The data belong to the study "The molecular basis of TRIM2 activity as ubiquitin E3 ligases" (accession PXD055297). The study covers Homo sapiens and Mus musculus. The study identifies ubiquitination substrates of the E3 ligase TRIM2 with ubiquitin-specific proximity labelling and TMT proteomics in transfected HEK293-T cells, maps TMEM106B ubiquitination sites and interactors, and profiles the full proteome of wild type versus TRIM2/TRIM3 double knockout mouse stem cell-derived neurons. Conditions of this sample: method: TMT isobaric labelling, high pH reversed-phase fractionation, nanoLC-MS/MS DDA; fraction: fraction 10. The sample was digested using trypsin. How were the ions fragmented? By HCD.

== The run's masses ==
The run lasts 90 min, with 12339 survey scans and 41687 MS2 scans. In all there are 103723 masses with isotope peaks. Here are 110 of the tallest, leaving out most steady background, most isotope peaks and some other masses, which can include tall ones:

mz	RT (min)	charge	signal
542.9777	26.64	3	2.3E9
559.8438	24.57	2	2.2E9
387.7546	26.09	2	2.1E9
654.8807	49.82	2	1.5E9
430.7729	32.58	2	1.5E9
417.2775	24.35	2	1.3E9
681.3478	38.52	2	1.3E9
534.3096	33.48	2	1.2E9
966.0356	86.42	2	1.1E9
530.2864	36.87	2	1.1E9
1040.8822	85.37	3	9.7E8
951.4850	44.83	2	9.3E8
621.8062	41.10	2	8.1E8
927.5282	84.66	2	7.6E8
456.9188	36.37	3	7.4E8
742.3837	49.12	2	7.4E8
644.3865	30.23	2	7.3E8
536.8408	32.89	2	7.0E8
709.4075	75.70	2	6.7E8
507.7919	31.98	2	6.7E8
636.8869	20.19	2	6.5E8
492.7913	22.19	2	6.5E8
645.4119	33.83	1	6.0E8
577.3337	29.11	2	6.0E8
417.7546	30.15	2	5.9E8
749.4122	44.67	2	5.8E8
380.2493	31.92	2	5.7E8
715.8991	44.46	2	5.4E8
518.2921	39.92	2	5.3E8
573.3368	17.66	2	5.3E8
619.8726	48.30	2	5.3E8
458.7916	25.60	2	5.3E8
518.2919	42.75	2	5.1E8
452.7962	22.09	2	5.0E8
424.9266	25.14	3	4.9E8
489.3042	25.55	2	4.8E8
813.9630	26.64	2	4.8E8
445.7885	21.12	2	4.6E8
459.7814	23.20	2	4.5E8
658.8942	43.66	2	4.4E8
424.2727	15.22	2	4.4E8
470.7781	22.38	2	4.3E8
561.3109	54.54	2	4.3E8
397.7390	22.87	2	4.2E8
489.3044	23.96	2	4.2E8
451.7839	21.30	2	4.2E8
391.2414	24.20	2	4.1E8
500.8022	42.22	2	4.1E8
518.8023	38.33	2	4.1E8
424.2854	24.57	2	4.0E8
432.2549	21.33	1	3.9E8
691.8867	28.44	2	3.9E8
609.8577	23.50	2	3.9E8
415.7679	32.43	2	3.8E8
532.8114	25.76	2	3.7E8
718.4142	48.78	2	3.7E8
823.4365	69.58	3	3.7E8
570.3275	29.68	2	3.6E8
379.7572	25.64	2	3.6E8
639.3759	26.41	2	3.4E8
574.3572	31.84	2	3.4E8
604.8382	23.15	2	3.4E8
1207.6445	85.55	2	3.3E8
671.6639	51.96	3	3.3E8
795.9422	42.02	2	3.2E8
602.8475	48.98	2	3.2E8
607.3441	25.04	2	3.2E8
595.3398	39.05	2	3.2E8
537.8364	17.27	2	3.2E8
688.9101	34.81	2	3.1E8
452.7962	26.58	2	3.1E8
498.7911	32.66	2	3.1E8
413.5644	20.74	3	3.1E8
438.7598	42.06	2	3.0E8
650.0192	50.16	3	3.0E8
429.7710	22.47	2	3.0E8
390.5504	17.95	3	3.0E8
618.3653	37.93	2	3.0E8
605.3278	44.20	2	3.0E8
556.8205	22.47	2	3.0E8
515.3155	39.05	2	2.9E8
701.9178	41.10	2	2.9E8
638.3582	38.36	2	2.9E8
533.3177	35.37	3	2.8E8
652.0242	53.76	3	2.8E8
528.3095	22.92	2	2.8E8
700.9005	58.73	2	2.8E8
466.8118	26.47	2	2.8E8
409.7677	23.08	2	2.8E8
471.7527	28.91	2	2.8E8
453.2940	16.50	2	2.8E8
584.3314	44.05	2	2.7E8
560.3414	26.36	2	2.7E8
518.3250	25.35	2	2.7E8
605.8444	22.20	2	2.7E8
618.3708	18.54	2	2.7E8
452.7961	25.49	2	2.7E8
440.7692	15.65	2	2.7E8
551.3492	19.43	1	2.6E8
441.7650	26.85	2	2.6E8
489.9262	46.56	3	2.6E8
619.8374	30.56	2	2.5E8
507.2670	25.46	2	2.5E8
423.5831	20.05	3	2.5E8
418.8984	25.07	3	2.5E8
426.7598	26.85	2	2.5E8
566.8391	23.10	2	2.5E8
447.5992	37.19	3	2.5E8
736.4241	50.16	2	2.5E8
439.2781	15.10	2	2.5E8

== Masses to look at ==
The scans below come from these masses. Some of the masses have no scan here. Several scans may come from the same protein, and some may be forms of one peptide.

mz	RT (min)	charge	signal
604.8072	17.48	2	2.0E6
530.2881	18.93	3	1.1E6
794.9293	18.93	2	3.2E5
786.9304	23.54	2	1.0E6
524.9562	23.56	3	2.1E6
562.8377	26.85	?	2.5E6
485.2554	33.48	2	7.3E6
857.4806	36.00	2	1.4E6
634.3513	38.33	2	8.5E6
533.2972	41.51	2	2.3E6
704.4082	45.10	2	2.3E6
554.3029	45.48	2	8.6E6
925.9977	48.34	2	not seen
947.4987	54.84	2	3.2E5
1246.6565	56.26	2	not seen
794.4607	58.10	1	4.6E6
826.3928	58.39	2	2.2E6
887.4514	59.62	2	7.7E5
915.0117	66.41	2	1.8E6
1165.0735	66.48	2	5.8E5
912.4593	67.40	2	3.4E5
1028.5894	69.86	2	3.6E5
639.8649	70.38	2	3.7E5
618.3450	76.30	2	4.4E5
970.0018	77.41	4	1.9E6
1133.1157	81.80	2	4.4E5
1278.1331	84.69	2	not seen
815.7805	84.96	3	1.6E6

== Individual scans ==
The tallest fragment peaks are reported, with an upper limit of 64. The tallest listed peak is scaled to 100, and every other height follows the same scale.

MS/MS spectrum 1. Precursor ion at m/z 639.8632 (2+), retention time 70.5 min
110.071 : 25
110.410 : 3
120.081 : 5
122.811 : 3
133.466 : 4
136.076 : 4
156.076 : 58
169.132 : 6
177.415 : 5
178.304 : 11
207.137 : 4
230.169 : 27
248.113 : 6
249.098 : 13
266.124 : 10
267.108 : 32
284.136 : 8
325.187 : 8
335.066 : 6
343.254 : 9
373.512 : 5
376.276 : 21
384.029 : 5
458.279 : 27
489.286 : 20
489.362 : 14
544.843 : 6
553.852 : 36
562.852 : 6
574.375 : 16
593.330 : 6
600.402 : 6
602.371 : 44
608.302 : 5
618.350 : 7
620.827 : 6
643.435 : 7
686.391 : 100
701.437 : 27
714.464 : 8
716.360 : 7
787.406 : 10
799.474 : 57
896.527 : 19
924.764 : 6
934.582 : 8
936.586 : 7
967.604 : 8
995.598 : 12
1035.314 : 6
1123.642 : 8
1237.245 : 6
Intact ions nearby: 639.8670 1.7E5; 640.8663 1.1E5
Best candidate: (+229.16)-LDLDIPVQH
Match confidence: low, 50%
Lower-ranked matches: (+229.16)-LDLDLPVQH [low, 50%]
These differ only by I and L, which have the same mass.
Interpreted peaks (first sequence):
156.076: y1
284.136: y2
593.330: y5
343.254: b1
458.279: b2
686.391: b4
799.474: b5
896.527: b6
995.598: b7
1123.642: b8
266.124: y2-H2O
267.108: y2-NH3
967.604: a7
325.187: PVQ internal
110.071: Imm-H
230.169: whole tag

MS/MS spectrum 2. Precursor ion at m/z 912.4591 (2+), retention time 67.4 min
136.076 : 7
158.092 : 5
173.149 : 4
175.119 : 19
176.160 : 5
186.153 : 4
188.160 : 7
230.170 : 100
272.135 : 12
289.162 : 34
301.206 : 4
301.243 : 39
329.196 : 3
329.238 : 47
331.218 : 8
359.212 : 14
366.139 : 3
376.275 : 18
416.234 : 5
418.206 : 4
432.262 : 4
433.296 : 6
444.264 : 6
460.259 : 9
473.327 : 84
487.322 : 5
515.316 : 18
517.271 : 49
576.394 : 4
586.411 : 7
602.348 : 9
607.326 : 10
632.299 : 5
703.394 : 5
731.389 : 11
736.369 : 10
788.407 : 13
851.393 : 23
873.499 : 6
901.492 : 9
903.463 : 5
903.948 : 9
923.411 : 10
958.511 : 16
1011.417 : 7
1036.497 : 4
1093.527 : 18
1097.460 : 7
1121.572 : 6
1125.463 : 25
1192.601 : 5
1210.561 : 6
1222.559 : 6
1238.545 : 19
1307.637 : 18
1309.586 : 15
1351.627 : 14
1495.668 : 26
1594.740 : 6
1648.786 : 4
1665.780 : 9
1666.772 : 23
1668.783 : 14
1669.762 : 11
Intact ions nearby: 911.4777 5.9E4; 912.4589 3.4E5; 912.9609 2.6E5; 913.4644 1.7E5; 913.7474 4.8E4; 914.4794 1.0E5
Best candidate: (+229.16)-VWSEGLGYADVENR
Match confidence: high, 99%
Interpreted peaks:
175.119: y1
289.162: y2
418.206: y3
517.271: y4
632.299: y5
923.411: y8
1036.497: y9
1093.527: y10
1222.559: y11
1309.586: y12
1495.668: y13
329.238: b1
515.316: b2
602.348: b3
731.389: b4
788.407: b5
901.492: b6
958.511: b7
1121.572: b8
1192.601: b9
1307.637: b10
158.092: y1-NH3
272.135: y2-NH3
301.243: a1
487.322: a2
703.394: a4
873.499: a6
903.463: precursor-H2O++
903.948: precursor-NH3++
136.076: Imm-Y
230.170: whole tag

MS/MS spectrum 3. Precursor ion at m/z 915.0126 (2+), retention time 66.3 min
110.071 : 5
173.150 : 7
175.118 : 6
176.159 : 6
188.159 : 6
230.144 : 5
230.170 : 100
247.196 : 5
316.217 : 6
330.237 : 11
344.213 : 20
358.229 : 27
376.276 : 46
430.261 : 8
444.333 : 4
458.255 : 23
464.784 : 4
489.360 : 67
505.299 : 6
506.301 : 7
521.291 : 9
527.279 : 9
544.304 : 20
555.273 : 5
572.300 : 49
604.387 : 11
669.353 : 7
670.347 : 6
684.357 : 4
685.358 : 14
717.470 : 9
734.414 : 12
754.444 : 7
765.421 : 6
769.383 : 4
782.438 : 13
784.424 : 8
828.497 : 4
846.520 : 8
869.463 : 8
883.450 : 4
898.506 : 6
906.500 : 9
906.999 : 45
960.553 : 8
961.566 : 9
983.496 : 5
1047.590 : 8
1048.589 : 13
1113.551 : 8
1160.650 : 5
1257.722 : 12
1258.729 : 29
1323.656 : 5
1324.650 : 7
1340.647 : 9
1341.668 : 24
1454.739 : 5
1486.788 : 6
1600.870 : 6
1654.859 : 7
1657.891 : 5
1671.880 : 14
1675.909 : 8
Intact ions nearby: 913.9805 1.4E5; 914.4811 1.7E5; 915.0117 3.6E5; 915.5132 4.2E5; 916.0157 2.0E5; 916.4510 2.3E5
Best candidate: (+229.16)-NNNPLSNELDLK(+229.16)
Match confidence: high, 99%
Interpreted peaks:
376.276: y1
489.360: y2
604.387: y3
717.470: y4
846.520: y5
960.553: y6
1047.590: y7
1257.722: y9
344.213: b1
458.255: b2
572.300: b3
669.353: b4
782.438: b5
869.463: b6
983.496: b7
1340.647: b10
828.497: y5-H2O
734.414: y11-H2O++
555.273: b3-NH3
765.421: b5-NH3
1323.656: b10-NH3
316.217: a1
430.261: a2
544.304: a3
754.444: a5
906.500: precursor-NH3++
230.170: whole tag
1324.650: b10-NH3 isotope

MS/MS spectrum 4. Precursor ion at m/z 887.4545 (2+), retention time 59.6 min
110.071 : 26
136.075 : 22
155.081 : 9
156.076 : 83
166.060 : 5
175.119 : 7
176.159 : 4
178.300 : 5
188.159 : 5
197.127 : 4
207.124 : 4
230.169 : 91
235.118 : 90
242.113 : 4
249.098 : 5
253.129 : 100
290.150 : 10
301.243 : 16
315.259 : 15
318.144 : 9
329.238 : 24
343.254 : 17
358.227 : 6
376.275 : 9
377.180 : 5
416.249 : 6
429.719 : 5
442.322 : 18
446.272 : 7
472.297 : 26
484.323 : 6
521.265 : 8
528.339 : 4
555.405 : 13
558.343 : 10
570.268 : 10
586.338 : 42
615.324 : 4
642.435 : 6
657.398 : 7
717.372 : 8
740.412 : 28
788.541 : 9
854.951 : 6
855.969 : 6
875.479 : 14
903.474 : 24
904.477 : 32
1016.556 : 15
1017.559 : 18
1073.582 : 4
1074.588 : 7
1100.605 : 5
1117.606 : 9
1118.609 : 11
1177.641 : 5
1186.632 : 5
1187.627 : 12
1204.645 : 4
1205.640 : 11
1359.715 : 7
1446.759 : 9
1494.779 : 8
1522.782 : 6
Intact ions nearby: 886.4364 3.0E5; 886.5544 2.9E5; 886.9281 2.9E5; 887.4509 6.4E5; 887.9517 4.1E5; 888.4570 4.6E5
Best candidate: (+229.16)-IENPGYLTSPGYPH
Match confidence: high, 99%
Interpreted peaks:
156.076: y1
253.129: y2
570.268: y5
343.254: b1
472.297: b2
586.338: b3
740.412: b5
903.474: b6
1016.556: b7
1117.606: b8
1204.645: b9
235.118: y2-H2O
1186.632: b9-H2O
315.259: a1
558.343: a3
875.479: a6
155.081: PG internal
242.113: SPG internal
318.144: PGY internal
110.071: Imm-H
136.075: Imm-Y
230.169: whole tag
1017.559: b7 isotope
1118.609: b8 isotope

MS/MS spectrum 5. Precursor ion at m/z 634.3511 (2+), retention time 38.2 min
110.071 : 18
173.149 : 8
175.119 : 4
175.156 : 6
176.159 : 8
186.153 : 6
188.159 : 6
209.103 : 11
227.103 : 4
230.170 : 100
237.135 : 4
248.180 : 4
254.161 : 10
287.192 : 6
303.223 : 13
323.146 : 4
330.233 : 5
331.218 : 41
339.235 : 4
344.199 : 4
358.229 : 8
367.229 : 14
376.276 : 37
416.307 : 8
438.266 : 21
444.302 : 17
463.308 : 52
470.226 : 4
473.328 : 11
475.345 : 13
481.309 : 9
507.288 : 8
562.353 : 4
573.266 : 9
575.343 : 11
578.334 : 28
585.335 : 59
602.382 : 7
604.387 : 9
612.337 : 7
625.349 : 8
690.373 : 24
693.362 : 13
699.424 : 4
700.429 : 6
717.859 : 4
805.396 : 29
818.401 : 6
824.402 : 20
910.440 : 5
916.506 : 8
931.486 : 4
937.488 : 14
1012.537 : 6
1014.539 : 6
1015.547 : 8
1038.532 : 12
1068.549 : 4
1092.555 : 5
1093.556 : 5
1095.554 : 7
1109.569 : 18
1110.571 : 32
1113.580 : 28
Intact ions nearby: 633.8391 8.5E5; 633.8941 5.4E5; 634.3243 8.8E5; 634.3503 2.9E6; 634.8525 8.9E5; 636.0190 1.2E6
Best candidate: (+229.16)-TIMDDSK(+229.16)
Match confidence: high, 99%
Interpreted peaks:
376.276: y1
463.308: y2
578.334: y3
693.362: y4
824.402: y5
937.488: y6
331.218: b1
444.302: b2
575.343: b3
690.373: b4
805.396: b5
303.223: a1
416.307: a2
625.349: precursor-H2O++
230.170: whole tag

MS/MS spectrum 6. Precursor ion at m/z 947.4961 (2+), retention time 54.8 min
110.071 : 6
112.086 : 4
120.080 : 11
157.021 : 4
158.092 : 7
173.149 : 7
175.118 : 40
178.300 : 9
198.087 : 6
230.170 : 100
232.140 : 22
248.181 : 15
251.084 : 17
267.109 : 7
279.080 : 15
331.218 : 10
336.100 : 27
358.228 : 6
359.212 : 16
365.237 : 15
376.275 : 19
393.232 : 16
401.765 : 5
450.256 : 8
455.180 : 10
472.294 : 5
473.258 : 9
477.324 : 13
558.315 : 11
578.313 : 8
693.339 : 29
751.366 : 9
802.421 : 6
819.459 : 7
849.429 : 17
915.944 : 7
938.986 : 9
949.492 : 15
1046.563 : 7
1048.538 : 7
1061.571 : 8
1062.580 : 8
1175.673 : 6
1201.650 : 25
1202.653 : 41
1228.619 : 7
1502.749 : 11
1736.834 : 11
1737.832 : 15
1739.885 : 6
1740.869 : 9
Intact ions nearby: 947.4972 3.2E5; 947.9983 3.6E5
Best candidate: (+229.16)-YGQDGVVILQSSQDR
Match confidence: high, 99%
Interpreted peaks:
175.118: y1
1201.650: y11
393.232: b1
450.256: b2
578.313: b3
693.339: b4
849.429: b6
1061.571: b8
158.092: y1-NH3
365.237: a1
938.986: precursor-NH3++
112.086: Imm-R-NH3
230.170: whole tag
1062.580: b8 isotope

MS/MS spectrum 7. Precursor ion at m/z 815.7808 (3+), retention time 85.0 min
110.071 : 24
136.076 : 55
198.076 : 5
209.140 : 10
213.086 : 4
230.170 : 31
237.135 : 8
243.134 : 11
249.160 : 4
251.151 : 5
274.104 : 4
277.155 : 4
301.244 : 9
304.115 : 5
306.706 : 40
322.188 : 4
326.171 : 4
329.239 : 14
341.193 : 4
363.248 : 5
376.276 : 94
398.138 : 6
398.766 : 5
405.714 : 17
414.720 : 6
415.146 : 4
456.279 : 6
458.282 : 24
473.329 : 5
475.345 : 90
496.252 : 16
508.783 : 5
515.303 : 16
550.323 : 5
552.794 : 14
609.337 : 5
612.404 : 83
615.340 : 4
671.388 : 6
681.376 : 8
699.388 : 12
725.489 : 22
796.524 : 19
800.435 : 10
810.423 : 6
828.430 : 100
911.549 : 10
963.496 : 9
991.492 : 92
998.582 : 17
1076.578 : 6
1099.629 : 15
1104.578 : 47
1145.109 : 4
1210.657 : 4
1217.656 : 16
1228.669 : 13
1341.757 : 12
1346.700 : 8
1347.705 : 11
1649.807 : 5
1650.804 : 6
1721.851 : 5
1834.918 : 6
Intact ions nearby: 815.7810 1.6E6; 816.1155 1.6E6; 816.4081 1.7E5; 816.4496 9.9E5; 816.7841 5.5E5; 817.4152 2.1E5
Best candidate: (+229.16)-VEGPSEYILETSDALHVK(+229.16)
Match confidence: high, 99%
Interpreted peaks:
376.276: y1
475.345: y2
612.404: y3
306.706: y3++
725.489: y4
363.248: y4++
796.524: y5
398.766: y5++
911.549: y6
456.279: y6++
998.582: y7
1099.629: y8
550.323: y8++
1228.669: y9
1341.757: y10
671.388: y10++
329.239: b1
458.282: b2
515.303: b3
699.388: b5
828.430: b6
991.492: b7
1104.578: b8
1217.656: b9
1346.700: b10
1649.807: b13
1210.657: y9-H2O
681.376: b5-H2O
810.423: b6-H2O
301.244: a1
800.435: a6
963.496: a7
1076.578: a8
209.140: HV-CO internal
237.135: HV internal
243.134: LE internal
249.160: YI-CO internal
251.151: LH internal
274.104: SDA internal
277.155: YI internal
304.115: TSD internal
322.188: ALH internal
110.071: Imm-H
136.076: Imm-Y
230.170: whole tag
1347.705: b10 isotope
1650.804: b13 isotope

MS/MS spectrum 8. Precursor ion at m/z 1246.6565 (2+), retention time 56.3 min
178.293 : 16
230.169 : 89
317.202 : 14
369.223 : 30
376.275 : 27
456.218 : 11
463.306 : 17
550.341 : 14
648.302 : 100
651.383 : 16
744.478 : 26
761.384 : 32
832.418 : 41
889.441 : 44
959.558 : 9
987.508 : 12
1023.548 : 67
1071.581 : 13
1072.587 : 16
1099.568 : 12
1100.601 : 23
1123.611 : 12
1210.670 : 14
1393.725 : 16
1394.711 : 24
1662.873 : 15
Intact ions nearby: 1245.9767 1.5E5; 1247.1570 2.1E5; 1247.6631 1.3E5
Best candidate: (+229.16)-SSEDLAGPLPSSVPSSTTSSK(+229.16)
Match confidence: high, 99%
Interpreted peaks:
376.275: y1
463.306: y2
550.341: y3
651.383: y4
1023.548: y8
1393.725: y12
317.202: b1
648.302: b4
761.384: b5
832.418: b6
889.441: b7
1099.568: b9
1071.581: a9
230.169: whole tag
1072.587: a9 isotope

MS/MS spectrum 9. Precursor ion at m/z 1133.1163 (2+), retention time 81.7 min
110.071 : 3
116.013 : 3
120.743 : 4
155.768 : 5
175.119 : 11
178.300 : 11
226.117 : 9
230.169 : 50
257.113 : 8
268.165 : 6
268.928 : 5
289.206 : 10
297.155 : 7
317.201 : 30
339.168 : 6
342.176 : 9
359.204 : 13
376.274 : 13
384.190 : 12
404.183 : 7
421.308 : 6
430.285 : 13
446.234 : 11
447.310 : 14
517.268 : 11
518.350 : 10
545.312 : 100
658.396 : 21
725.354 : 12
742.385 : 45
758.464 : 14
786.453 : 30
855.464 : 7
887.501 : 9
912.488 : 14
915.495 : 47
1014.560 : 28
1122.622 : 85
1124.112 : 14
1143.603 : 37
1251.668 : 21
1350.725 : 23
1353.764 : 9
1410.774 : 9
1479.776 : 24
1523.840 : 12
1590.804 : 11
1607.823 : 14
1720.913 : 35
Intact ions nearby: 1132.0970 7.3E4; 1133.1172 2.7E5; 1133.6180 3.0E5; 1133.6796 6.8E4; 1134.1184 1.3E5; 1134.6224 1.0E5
Best candidate: (+229.16)-SLDLQEVEPLGLPQASPSR
Match confidence: high, 99%
Interpreted peaks:
175.119: y1
359.204: y3
446.234: y4
517.268: y5
742.385: y7
855.464: y8
912.488: y9
1122.622: y11
1251.668: y12
1350.725: y13
1479.776: y14
1607.823: y15
1720.913: y16
317.201: b1
430.285: b2
545.312: b3
658.396: b4
786.453: b5
915.495: b6
1014.560: b7
1143.603: b8
1410.774: b11
1523.840: b12
342.176: y3-NH3
725.354: y7-NH3
1590.804: y15-NH3
289.206: a1
887.501: a6
1124.112: precursor-H2O++
226.117: PQ internal
268.165: PLG internal
297.155: PQA internal
230.169: whole tag

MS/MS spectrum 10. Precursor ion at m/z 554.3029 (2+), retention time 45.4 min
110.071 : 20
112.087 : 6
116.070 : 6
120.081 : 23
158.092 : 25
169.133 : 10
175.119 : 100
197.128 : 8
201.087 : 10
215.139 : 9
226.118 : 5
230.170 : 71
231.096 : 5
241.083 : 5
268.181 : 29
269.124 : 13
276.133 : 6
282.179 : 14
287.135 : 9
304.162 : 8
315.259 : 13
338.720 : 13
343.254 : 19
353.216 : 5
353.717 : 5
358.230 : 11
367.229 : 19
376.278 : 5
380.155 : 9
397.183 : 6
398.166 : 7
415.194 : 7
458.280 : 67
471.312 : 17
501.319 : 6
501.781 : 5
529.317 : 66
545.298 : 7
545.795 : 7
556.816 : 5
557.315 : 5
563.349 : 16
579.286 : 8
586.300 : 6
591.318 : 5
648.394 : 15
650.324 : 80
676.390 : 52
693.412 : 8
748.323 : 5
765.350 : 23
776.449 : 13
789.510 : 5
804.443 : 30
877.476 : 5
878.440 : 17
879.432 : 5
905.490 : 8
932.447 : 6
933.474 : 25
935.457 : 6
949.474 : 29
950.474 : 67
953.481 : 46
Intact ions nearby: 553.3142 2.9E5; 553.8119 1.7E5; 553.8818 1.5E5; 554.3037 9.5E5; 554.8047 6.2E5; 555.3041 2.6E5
Best candidate: (+229.16)-LDAFQER
Match confidence: high, 99%
Interpreted peaks:
175.119: y1
304.162: y2
579.286: y4
650.324: y5
765.350: y6
343.254: b1
458.280: b2
529.317: b3
676.390: b4
804.443: b5
158.092: y1-NH3
287.135: y2-NH3
415.194: y3-NH3
748.323: y6-NH3
315.259: a1
501.319: a3
648.394: a4
776.449: a5
545.298: precursor-H2O++
545.795: precursor-NH3++
276.133: FQ internal
112.087: Imm-R-NH3
120.081: Imm-F
230.170: whole tag

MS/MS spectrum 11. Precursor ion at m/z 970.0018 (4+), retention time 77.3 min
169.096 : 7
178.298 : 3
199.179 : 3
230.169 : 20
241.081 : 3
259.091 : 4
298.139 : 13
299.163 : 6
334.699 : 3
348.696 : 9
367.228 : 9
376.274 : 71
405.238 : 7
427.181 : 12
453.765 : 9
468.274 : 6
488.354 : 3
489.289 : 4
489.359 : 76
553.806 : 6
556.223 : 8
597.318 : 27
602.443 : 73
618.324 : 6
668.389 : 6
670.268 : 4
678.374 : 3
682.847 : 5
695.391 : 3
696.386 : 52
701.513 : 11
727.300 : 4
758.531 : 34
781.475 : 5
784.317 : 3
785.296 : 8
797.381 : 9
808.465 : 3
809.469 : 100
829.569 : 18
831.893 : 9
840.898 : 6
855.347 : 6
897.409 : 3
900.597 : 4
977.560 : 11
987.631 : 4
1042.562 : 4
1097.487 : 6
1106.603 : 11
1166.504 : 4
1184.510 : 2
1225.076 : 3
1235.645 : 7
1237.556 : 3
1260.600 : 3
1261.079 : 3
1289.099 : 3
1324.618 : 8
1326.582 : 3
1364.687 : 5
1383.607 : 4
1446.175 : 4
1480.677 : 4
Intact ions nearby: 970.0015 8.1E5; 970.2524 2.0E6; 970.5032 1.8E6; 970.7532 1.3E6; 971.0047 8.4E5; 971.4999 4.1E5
Best candidate: (+229.16)-HTEVLPAEEENDSLGTESSHGAGALESAAGVLIK(+229.16)
Match confidence: high, 99%
Interpreted peaks:
376.274: y1
489.359: y2
602.443: y3
701.513: y4
758.531: y5
829.569: y6
987.631: y8
1042.562: y20++
367.228: b1
468.274: b2
597.318: b3
299.163: b3++
696.386: b4
348.696: b4++
809.469: b5
405.238: b5++
453.765: b6++
977.560: b7
489.289: b7++
1106.603: b8
553.806: b8++
1235.645: b9
618.324: b9++
1364.687: b10
682.847: b10++
797.381: b12++
840.898: b13++
1225.076: b21++
1289.099: b23++
1324.618: b24++
678.374: b4-H2O
831.893: b13-H2O++
1480.677: b27-NH3++
668.389: a4
781.475: a5
169.096: PA internal
241.081: EE-H2O internal
259.091: EE internal
298.139: PAE internal
427.181: PAEE internal
556.223: PAEEE internal
670.268: PAEEEN internal
230.169: whole tag

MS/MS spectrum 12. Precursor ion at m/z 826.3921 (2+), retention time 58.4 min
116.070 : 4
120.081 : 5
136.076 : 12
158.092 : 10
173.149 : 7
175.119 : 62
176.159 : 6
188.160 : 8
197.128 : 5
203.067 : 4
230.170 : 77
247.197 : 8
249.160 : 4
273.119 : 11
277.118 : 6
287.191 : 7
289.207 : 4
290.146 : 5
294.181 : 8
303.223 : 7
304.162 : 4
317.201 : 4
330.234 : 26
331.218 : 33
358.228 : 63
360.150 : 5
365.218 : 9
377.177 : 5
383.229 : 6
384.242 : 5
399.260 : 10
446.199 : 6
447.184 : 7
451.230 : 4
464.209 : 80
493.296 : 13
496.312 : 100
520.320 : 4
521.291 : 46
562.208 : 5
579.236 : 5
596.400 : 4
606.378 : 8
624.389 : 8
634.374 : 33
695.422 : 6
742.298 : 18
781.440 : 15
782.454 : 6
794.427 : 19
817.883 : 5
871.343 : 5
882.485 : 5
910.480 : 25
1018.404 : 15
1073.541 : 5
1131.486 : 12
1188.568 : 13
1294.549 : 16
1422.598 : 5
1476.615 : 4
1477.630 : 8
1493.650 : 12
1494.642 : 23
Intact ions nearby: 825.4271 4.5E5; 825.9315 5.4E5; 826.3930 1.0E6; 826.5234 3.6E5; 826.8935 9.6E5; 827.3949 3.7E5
Best candidate: (+229.16)-QYIFEYDSSDR
Match confidence: high, 99%
Interpreted peaks:
175.119: y1
290.146: y2
377.177: y3
464.209: y4
579.236: y5
742.298: y6
871.343: y7
1018.404: y8
1131.486: y9
1294.549: y10
358.228: b1
521.291: b2
634.374: b3
781.440: b4
910.480: b5
1073.541: b6
1188.568: b7
158.092: y1-NH3
273.119: y2-NH3
360.150: y3-NH3
446.199: y4-H2O
447.184: y4-NH3
562.208: y5-NH3
330.234: a1
493.296: a2
606.378: a3
882.485: a5
817.883: precursor-NH3++
203.067: DS internal
277.118: FE internal
120.081: Imm-F
136.076: Imm-Y
230.170: whole tag

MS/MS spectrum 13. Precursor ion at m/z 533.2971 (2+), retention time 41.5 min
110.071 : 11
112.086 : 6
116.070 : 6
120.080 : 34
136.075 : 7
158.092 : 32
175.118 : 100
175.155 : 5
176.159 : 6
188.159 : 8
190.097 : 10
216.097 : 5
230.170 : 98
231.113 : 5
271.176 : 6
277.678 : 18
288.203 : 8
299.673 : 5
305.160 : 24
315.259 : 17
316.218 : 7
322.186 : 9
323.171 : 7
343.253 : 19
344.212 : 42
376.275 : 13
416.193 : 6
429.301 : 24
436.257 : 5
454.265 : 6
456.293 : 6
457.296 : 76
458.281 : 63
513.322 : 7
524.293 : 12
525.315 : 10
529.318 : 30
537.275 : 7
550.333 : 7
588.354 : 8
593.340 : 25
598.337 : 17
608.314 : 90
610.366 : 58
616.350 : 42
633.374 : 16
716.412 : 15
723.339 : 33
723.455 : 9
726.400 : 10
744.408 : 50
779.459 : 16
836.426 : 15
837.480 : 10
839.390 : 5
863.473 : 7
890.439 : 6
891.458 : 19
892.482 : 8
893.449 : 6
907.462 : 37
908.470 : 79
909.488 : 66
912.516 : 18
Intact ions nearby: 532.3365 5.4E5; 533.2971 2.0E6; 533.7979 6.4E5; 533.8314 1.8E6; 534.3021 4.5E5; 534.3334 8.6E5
Best candidate: (+229.16)-IDASQFR
Match confidence: high, 98%
Interpreted peaks:
175.118: y1
322.186: y2
537.275: y4
608.314: y5
723.339: y6
343.253: b1
458.281: b2
529.318: b3
616.350: b4
744.408: b5
158.092: y1-NH3
305.160: y2-NH3
598.337: b4-H2O
726.400: b5-H2O
315.259: a1
588.354: a4
716.412: a5
524.293: precursor-H2O++
216.097: SQ internal
112.086: Imm-R-NH3
120.080: Imm-F
230.170: whole tag

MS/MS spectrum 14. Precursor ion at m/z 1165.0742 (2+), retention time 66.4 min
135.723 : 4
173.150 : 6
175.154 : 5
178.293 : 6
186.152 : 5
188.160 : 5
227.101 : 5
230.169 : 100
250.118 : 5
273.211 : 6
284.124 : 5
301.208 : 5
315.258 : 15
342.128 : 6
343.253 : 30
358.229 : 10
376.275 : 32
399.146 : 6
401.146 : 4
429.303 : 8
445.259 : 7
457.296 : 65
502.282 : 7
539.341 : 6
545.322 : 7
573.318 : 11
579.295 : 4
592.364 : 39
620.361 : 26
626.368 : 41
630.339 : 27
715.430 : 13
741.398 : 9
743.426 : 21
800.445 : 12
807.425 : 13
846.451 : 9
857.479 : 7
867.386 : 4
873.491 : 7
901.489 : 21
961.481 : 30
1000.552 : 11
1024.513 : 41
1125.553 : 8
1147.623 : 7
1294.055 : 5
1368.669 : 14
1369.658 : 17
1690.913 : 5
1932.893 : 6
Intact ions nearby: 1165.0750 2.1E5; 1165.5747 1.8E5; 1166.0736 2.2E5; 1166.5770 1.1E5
Best candidate: (+229.16)-LNYPEN(+0.98)GWTPGEDSYK(+229.16)
Match confidence: fairly high, 90%
Interpreted peaks:
376.275: y1
539.341: y2
626.368: y3
741.398: y4
1024.513: y7
1125.553: y8
1368.669: y10
343.253: b1
457.296: b2
620.361: b3
846.451: b5
961.481: b6
315.258: a1
429.303: a2
592.364: a3
227.101: PE internal
284.124: PGE internal
342.128: PEN(+0.98) internal
230.169: whole tag

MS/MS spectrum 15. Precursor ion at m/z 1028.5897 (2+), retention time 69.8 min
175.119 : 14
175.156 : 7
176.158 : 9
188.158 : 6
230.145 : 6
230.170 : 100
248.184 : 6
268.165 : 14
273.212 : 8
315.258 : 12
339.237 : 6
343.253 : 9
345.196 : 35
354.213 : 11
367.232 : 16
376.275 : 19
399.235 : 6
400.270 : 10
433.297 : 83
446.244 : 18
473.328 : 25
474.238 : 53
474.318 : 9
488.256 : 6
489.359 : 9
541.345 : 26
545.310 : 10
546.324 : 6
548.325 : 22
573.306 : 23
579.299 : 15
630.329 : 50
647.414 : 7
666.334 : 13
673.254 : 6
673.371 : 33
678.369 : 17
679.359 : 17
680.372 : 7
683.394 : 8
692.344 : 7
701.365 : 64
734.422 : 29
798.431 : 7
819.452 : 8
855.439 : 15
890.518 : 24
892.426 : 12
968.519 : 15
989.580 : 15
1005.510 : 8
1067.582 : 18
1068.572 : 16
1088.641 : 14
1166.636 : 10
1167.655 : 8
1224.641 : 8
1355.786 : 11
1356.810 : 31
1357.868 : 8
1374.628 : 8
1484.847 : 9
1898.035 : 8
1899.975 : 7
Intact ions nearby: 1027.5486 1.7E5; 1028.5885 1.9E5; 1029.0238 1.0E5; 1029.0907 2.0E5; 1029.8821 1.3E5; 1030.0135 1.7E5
Best candidate: (+229.16)-DEVGAPGIVVGVSVDGK(+229.16)
Match confidence: high, 99%
Interpreted peaks:
376.275: y1
433.297: y2
548.325: y3
734.422: y5
890.518: y7
989.580: y8
1088.641: y9
345.196: b1
474.238: b2
573.306: b3
630.329: b4
701.365: b5
855.439: b7
968.519: b8
1067.582: b9
446.244: a2
545.310: a3
673.371: a5
268.165: PGI internal
367.232: PGIV internal
230.170: whole tag

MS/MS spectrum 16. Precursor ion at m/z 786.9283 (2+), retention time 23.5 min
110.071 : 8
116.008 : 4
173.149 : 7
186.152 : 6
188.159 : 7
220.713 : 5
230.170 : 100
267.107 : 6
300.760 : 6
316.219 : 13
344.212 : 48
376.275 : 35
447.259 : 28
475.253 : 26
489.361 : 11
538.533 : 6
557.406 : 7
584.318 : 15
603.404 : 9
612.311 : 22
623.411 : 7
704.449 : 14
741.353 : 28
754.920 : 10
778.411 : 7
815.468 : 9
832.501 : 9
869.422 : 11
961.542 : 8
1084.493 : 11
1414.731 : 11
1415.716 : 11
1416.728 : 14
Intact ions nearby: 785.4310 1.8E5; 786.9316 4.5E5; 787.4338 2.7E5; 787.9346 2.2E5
Best candidate: (+229.16)-NMHEQTNIK(+229.16)
Match confidence: high, 99%
Interpreted peaks:
376.275: y1
489.361: y2
603.404: y3
704.449: y4
832.501: y5
961.542: y6
344.212: b1
475.253: b2
612.311: b3
741.353: b4
869.422: b5
1084.493: b7
815.468: y5-NH3
316.219: a1
447.259: a2
584.318: a3
778.411: precursor-NH3++
267.107: HE internal
110.071: Imm-H
230.170: whole tag

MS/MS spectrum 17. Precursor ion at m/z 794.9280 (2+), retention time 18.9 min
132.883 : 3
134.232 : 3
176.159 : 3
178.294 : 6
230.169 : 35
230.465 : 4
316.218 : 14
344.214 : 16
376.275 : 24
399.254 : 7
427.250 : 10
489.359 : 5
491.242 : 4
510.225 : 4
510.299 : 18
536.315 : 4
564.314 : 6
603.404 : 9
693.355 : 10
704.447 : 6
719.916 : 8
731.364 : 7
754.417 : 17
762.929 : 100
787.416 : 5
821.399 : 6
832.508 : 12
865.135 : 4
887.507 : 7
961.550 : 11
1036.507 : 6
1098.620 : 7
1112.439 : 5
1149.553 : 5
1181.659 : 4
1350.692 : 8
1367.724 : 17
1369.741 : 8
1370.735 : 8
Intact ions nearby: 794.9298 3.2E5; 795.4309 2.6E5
Relative to scan 16, this peptide measures about 16.00 Da heavier. The peaks in common include that scan's b1, y1, y2, y3, y4, y5 and y6. Shifted by that mass: scan 16's b2 to 491.242.
Best candidate: (+229.16)-NM(+15.99)HEQTNIK(+229.16)
Match confidence: high, 99%
Interpreted peaks:
376.275: y1
489.359: y2
603.404: y3
704.447: y4
832.508: y5
961.550: y6
1098.620: y7
344.214: b1
491.242: b2
427.250: b2-CH4SO
693.355: b4-CH4SO
1036.507: b7-CH4SO
316.218: a1
762.929: precursor-CH4SO++
230.169: whole tag

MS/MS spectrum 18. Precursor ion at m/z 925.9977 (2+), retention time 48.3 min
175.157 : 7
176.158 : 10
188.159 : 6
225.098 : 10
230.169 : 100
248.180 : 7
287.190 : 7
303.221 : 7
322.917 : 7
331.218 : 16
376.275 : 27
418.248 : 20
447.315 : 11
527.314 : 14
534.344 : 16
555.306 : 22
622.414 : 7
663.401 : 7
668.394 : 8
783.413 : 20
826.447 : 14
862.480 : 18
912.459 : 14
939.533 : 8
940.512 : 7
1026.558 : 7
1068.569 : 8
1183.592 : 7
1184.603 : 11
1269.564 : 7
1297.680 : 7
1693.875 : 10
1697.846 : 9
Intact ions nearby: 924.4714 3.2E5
Best candidate: (+229.16)-TSHIDELYESAK(+229.16)
Match confidence: high, 99%
Interpreted peaks:
376.275: y1
447.315: y2
534.344: y3
826.447: y5
939.533: y6
1068.569: y7
1183.592: y8
331.218: b1
418.248: b2
555.306: b3
668.394: b4
783.413: b5
912.459: b6
303.221: a1
527.314: a3
225.098: SH internal
230.169: whole tag

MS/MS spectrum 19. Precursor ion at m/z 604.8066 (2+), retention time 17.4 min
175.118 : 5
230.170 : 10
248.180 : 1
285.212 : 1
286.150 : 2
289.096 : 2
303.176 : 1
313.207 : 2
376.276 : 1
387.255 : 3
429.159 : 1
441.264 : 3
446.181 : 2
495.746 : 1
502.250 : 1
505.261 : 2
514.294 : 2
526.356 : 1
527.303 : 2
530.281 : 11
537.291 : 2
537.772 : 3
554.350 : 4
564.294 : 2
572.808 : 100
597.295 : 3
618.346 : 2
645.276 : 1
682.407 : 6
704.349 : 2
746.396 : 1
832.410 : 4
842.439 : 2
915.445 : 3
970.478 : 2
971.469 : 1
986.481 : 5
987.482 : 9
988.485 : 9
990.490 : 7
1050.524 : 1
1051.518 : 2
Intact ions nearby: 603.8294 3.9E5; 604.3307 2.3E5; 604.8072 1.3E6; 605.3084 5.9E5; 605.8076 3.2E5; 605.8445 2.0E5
Best candidate: (+229.16)-M(+15.99)QLQC(+57.02)QR
Match confidence: fairly high, 90%
Interpreted peaks:
175.118: y1
303.176: y2
704.349: y5
832.410: y6
505.261: b2
618.346: b3
286.150: y2-NH3
446.181: y3-NH3
441.264: b2-CH4SO
554.350: b3-CH4SO
682.407: b4-CH4SO
842.439: b5-CH4SO
572.808: precursor-CH4SO++
230.170: whole tag

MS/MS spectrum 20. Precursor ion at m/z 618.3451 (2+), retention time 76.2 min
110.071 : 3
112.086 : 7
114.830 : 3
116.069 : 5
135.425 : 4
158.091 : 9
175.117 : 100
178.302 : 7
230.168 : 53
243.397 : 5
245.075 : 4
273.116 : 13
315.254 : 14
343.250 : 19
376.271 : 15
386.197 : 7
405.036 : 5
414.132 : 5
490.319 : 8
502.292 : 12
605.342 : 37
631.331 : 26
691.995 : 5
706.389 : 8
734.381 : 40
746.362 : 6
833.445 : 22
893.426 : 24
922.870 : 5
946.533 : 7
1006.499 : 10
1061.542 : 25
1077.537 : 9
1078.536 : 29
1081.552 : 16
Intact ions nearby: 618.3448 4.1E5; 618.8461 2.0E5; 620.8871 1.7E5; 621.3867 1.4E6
Best candidate: (+229.16)-LFDEVLDR
Match confidence: high, 99%
Interpreted peaks:
175.117: y1
502.292: y4
631.331: y5
746.362: y6
893.426: y7
343.250: b1
490.319: b2
605.342: b3
734.381: b4
833.445: b5
946.533: b6
158.091: y1-NH3
273.116: y2-NH3
386.197: y3-NH3
315.254: a1
706.389: a4
245.075: DE internal
112.086: Imm-R-NH3
230.168: whole tag

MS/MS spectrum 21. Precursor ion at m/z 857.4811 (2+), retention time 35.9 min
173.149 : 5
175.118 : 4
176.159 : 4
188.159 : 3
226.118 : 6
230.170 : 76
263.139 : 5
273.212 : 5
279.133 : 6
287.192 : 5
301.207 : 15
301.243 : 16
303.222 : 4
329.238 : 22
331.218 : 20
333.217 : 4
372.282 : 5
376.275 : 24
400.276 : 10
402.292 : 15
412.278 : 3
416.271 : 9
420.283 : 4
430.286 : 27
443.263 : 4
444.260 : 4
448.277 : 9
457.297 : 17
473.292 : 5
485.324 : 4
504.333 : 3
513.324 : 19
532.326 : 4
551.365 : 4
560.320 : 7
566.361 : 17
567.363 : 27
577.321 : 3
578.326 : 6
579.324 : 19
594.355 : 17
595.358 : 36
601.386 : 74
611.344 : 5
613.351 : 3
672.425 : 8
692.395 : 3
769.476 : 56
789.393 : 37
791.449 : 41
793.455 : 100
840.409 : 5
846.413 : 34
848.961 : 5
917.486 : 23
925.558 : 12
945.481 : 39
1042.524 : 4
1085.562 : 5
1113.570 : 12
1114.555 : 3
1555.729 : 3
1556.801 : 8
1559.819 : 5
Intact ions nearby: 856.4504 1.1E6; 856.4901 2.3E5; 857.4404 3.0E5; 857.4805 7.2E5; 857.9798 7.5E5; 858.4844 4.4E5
Best candidate: (+229.16)-VSGSGGDGVPAPQK(+229.16)
Match confidence: high, 99%
Interpreted peaks:
376.275: y1
504.333: y2
601.386: y3
672.425: y4
769.476: y5
925.558: y7
329.238: b1
416.271: b2
473.292: b3
560.320: b4
789.393: b7
846.413: b8
945.481: b9
1113.570: b11
301.243: a1
532.326: a4
917.486: a9
848.961: precursor-NH3++
230.170: whole tag

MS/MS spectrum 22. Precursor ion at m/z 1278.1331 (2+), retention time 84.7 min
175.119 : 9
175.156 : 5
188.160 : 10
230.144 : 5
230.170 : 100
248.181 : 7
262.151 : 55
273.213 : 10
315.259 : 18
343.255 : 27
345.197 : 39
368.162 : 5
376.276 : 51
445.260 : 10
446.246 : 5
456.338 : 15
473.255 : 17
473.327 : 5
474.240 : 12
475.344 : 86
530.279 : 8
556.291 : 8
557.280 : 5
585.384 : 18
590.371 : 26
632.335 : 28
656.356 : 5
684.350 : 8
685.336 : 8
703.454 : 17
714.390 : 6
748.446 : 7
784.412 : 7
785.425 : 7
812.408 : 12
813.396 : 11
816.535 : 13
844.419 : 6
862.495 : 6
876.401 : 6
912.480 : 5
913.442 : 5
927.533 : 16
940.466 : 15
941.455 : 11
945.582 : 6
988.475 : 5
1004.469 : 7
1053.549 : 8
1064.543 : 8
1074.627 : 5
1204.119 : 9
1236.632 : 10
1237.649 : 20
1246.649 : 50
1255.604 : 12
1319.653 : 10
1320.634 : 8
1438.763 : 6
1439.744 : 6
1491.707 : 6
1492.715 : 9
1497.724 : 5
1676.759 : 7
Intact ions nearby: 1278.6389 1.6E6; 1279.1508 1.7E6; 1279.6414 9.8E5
Best candidate: (+229.16)-ILEYNSDGDFLAGSPDAALDSR
Match confidence: fairly high, 90%
Interpreted peaks:
175.119: y1
262.151: y2
632.335: y6
844.419: y8
988.475: y10
1319.653: y13
1491.707: y15
343.255: b1
456.338: b2
585.384: b3
748.446: b4
862.495: b5
1064.543: b7
913.442: y9-H2O
1676.759: y17-NH3
315.259: a1
230.170: whole tag
1492.715: y15 isotope

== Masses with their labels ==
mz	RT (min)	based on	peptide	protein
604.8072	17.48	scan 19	(+229.16)-M(+15.99)QLQC(+57.02)QR	Safb2
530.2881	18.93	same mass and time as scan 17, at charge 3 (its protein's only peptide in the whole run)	(+229.16)-NM(+15.99)HEQTNIK(+229.16)	Pitpnc1 (or a close relative) (rests on one peptide)
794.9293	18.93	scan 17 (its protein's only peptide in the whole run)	(+229.16)-NM(+15.99)HEQTNIK(+229.16)	Pitpnc1 (or a close relative) (rests on one peptide)
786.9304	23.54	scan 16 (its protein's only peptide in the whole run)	(+229.16)-NMHEQTNIK(+229.16)	Pitpnc1 (or a close relative) (rests on one peptide)
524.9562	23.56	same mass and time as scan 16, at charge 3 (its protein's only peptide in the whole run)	(+229.16)-NMHEQTNIK(+229.16)	Pitpnc1 (or a close relative) (rests on one peptide)
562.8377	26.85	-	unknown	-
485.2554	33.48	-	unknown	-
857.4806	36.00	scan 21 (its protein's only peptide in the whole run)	(+229.16)-VSGSGGDGVPAPQK(+229.16)	Usp36 (rests on one peptide)
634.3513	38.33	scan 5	(+229.16)-TIMDDSK(+229.16)	Nrp1
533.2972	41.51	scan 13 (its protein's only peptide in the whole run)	(+229.16)-IDASQFR	Tbc1d9b (rests on one peptide)
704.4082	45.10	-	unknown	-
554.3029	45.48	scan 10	(+229.16)-LDAFQER	Safb2
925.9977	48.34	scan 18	(+229.16)-TSHIDELYESAK(+229.16)	Gls
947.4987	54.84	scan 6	(+229.16)-YGQDGVVILQSSQDR	Safb2
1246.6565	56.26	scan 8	(+229.16)-SSEDLAGPLPSSVPSSTTSSK(+229.16)	Sh2b1 (or a close relative)
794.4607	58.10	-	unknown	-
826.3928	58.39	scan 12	(+229.16)-QYIFEYDSSDR	Tenm2
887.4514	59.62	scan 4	(+229.16)-IENPGYLTSPGYPH	Nrp1
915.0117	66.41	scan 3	(+229.16)-NNNPLSNELDLK(+229.16)	Tenm2
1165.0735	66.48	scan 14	(+229.16)-LNYPEN(+0.98)GWTPGEDSYK(+229.16)	Nrp1
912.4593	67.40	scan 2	(+229.16)-VWSEGLGYADVENR	Lactb
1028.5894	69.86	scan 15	(+229.16)-DEVGAPGIVVGVSVDGK(+229.16)	Lactb
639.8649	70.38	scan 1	(+229.16)-LDLDIPVQH (I or L uncertain)	Lactb
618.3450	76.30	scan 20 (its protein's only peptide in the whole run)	(+229.16)-LFDEVLDR	Zranb1 (rests on one peptide)
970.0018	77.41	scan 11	(+229.16)-HTEVLPAEEENDSLGTESSHGAGALESAAGVLIK(+229.16)	Edc4
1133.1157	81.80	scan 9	(+229.16)-SLDLQEVEPLGLPQASPSR	Edc4
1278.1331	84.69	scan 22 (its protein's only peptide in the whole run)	(+229.16)-ILEYNSDGDFLAGSPDAALDSR	Mex3a (rests on one peptide)
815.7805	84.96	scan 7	(+229.16)-VEGPSEYILETSDALHVK(+229.16)	Sh2b1 (or a close relative)

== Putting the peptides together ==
- Scans 1, 2 and 15: 3 peptides of Serine beta-lactamase-like protein LACTB, mitochondrial (Lactb, Q9EP89). These scans cover residues 118-134, 136-149 and 181-189 of its 551 residues.
- Scans 3 and 12: 2 peptides of Teneurin-2 (Tenm2, Q9WTS5). These scans cover residues 1940-1950 and 2452-2463 of its 2764 residues.
- Scans 4, 5 and 14: 3 peptides of Neuropilin-1 (Nrp1, P97333). These scans cover residues 33-46, 308-323 and 528-534 of its 923 residues.
- Scans 6, 10 and 19: 3 peptides of Scaffold attachment factor B2 (Safb2, Q80YR5). These scans cover residues 106-120, 693-699 and 710-716 of its 991 residues.
- Scans 7 and 8: 2 peptides of Isoform 4 of SH2B adapter protein 1 (Sh2b1, Q91ZM2-4). These scans cover residues 126-146 and 348-365 of its 724 residues. Each could also come from a close relative.
- Scans 9 and 11: 2 peptides of Enhancer of mRNA-decapping protein 4 (Edc4, Q3UJB9). These scans cover residues 474-507 and 712-730 of its 1406 residues.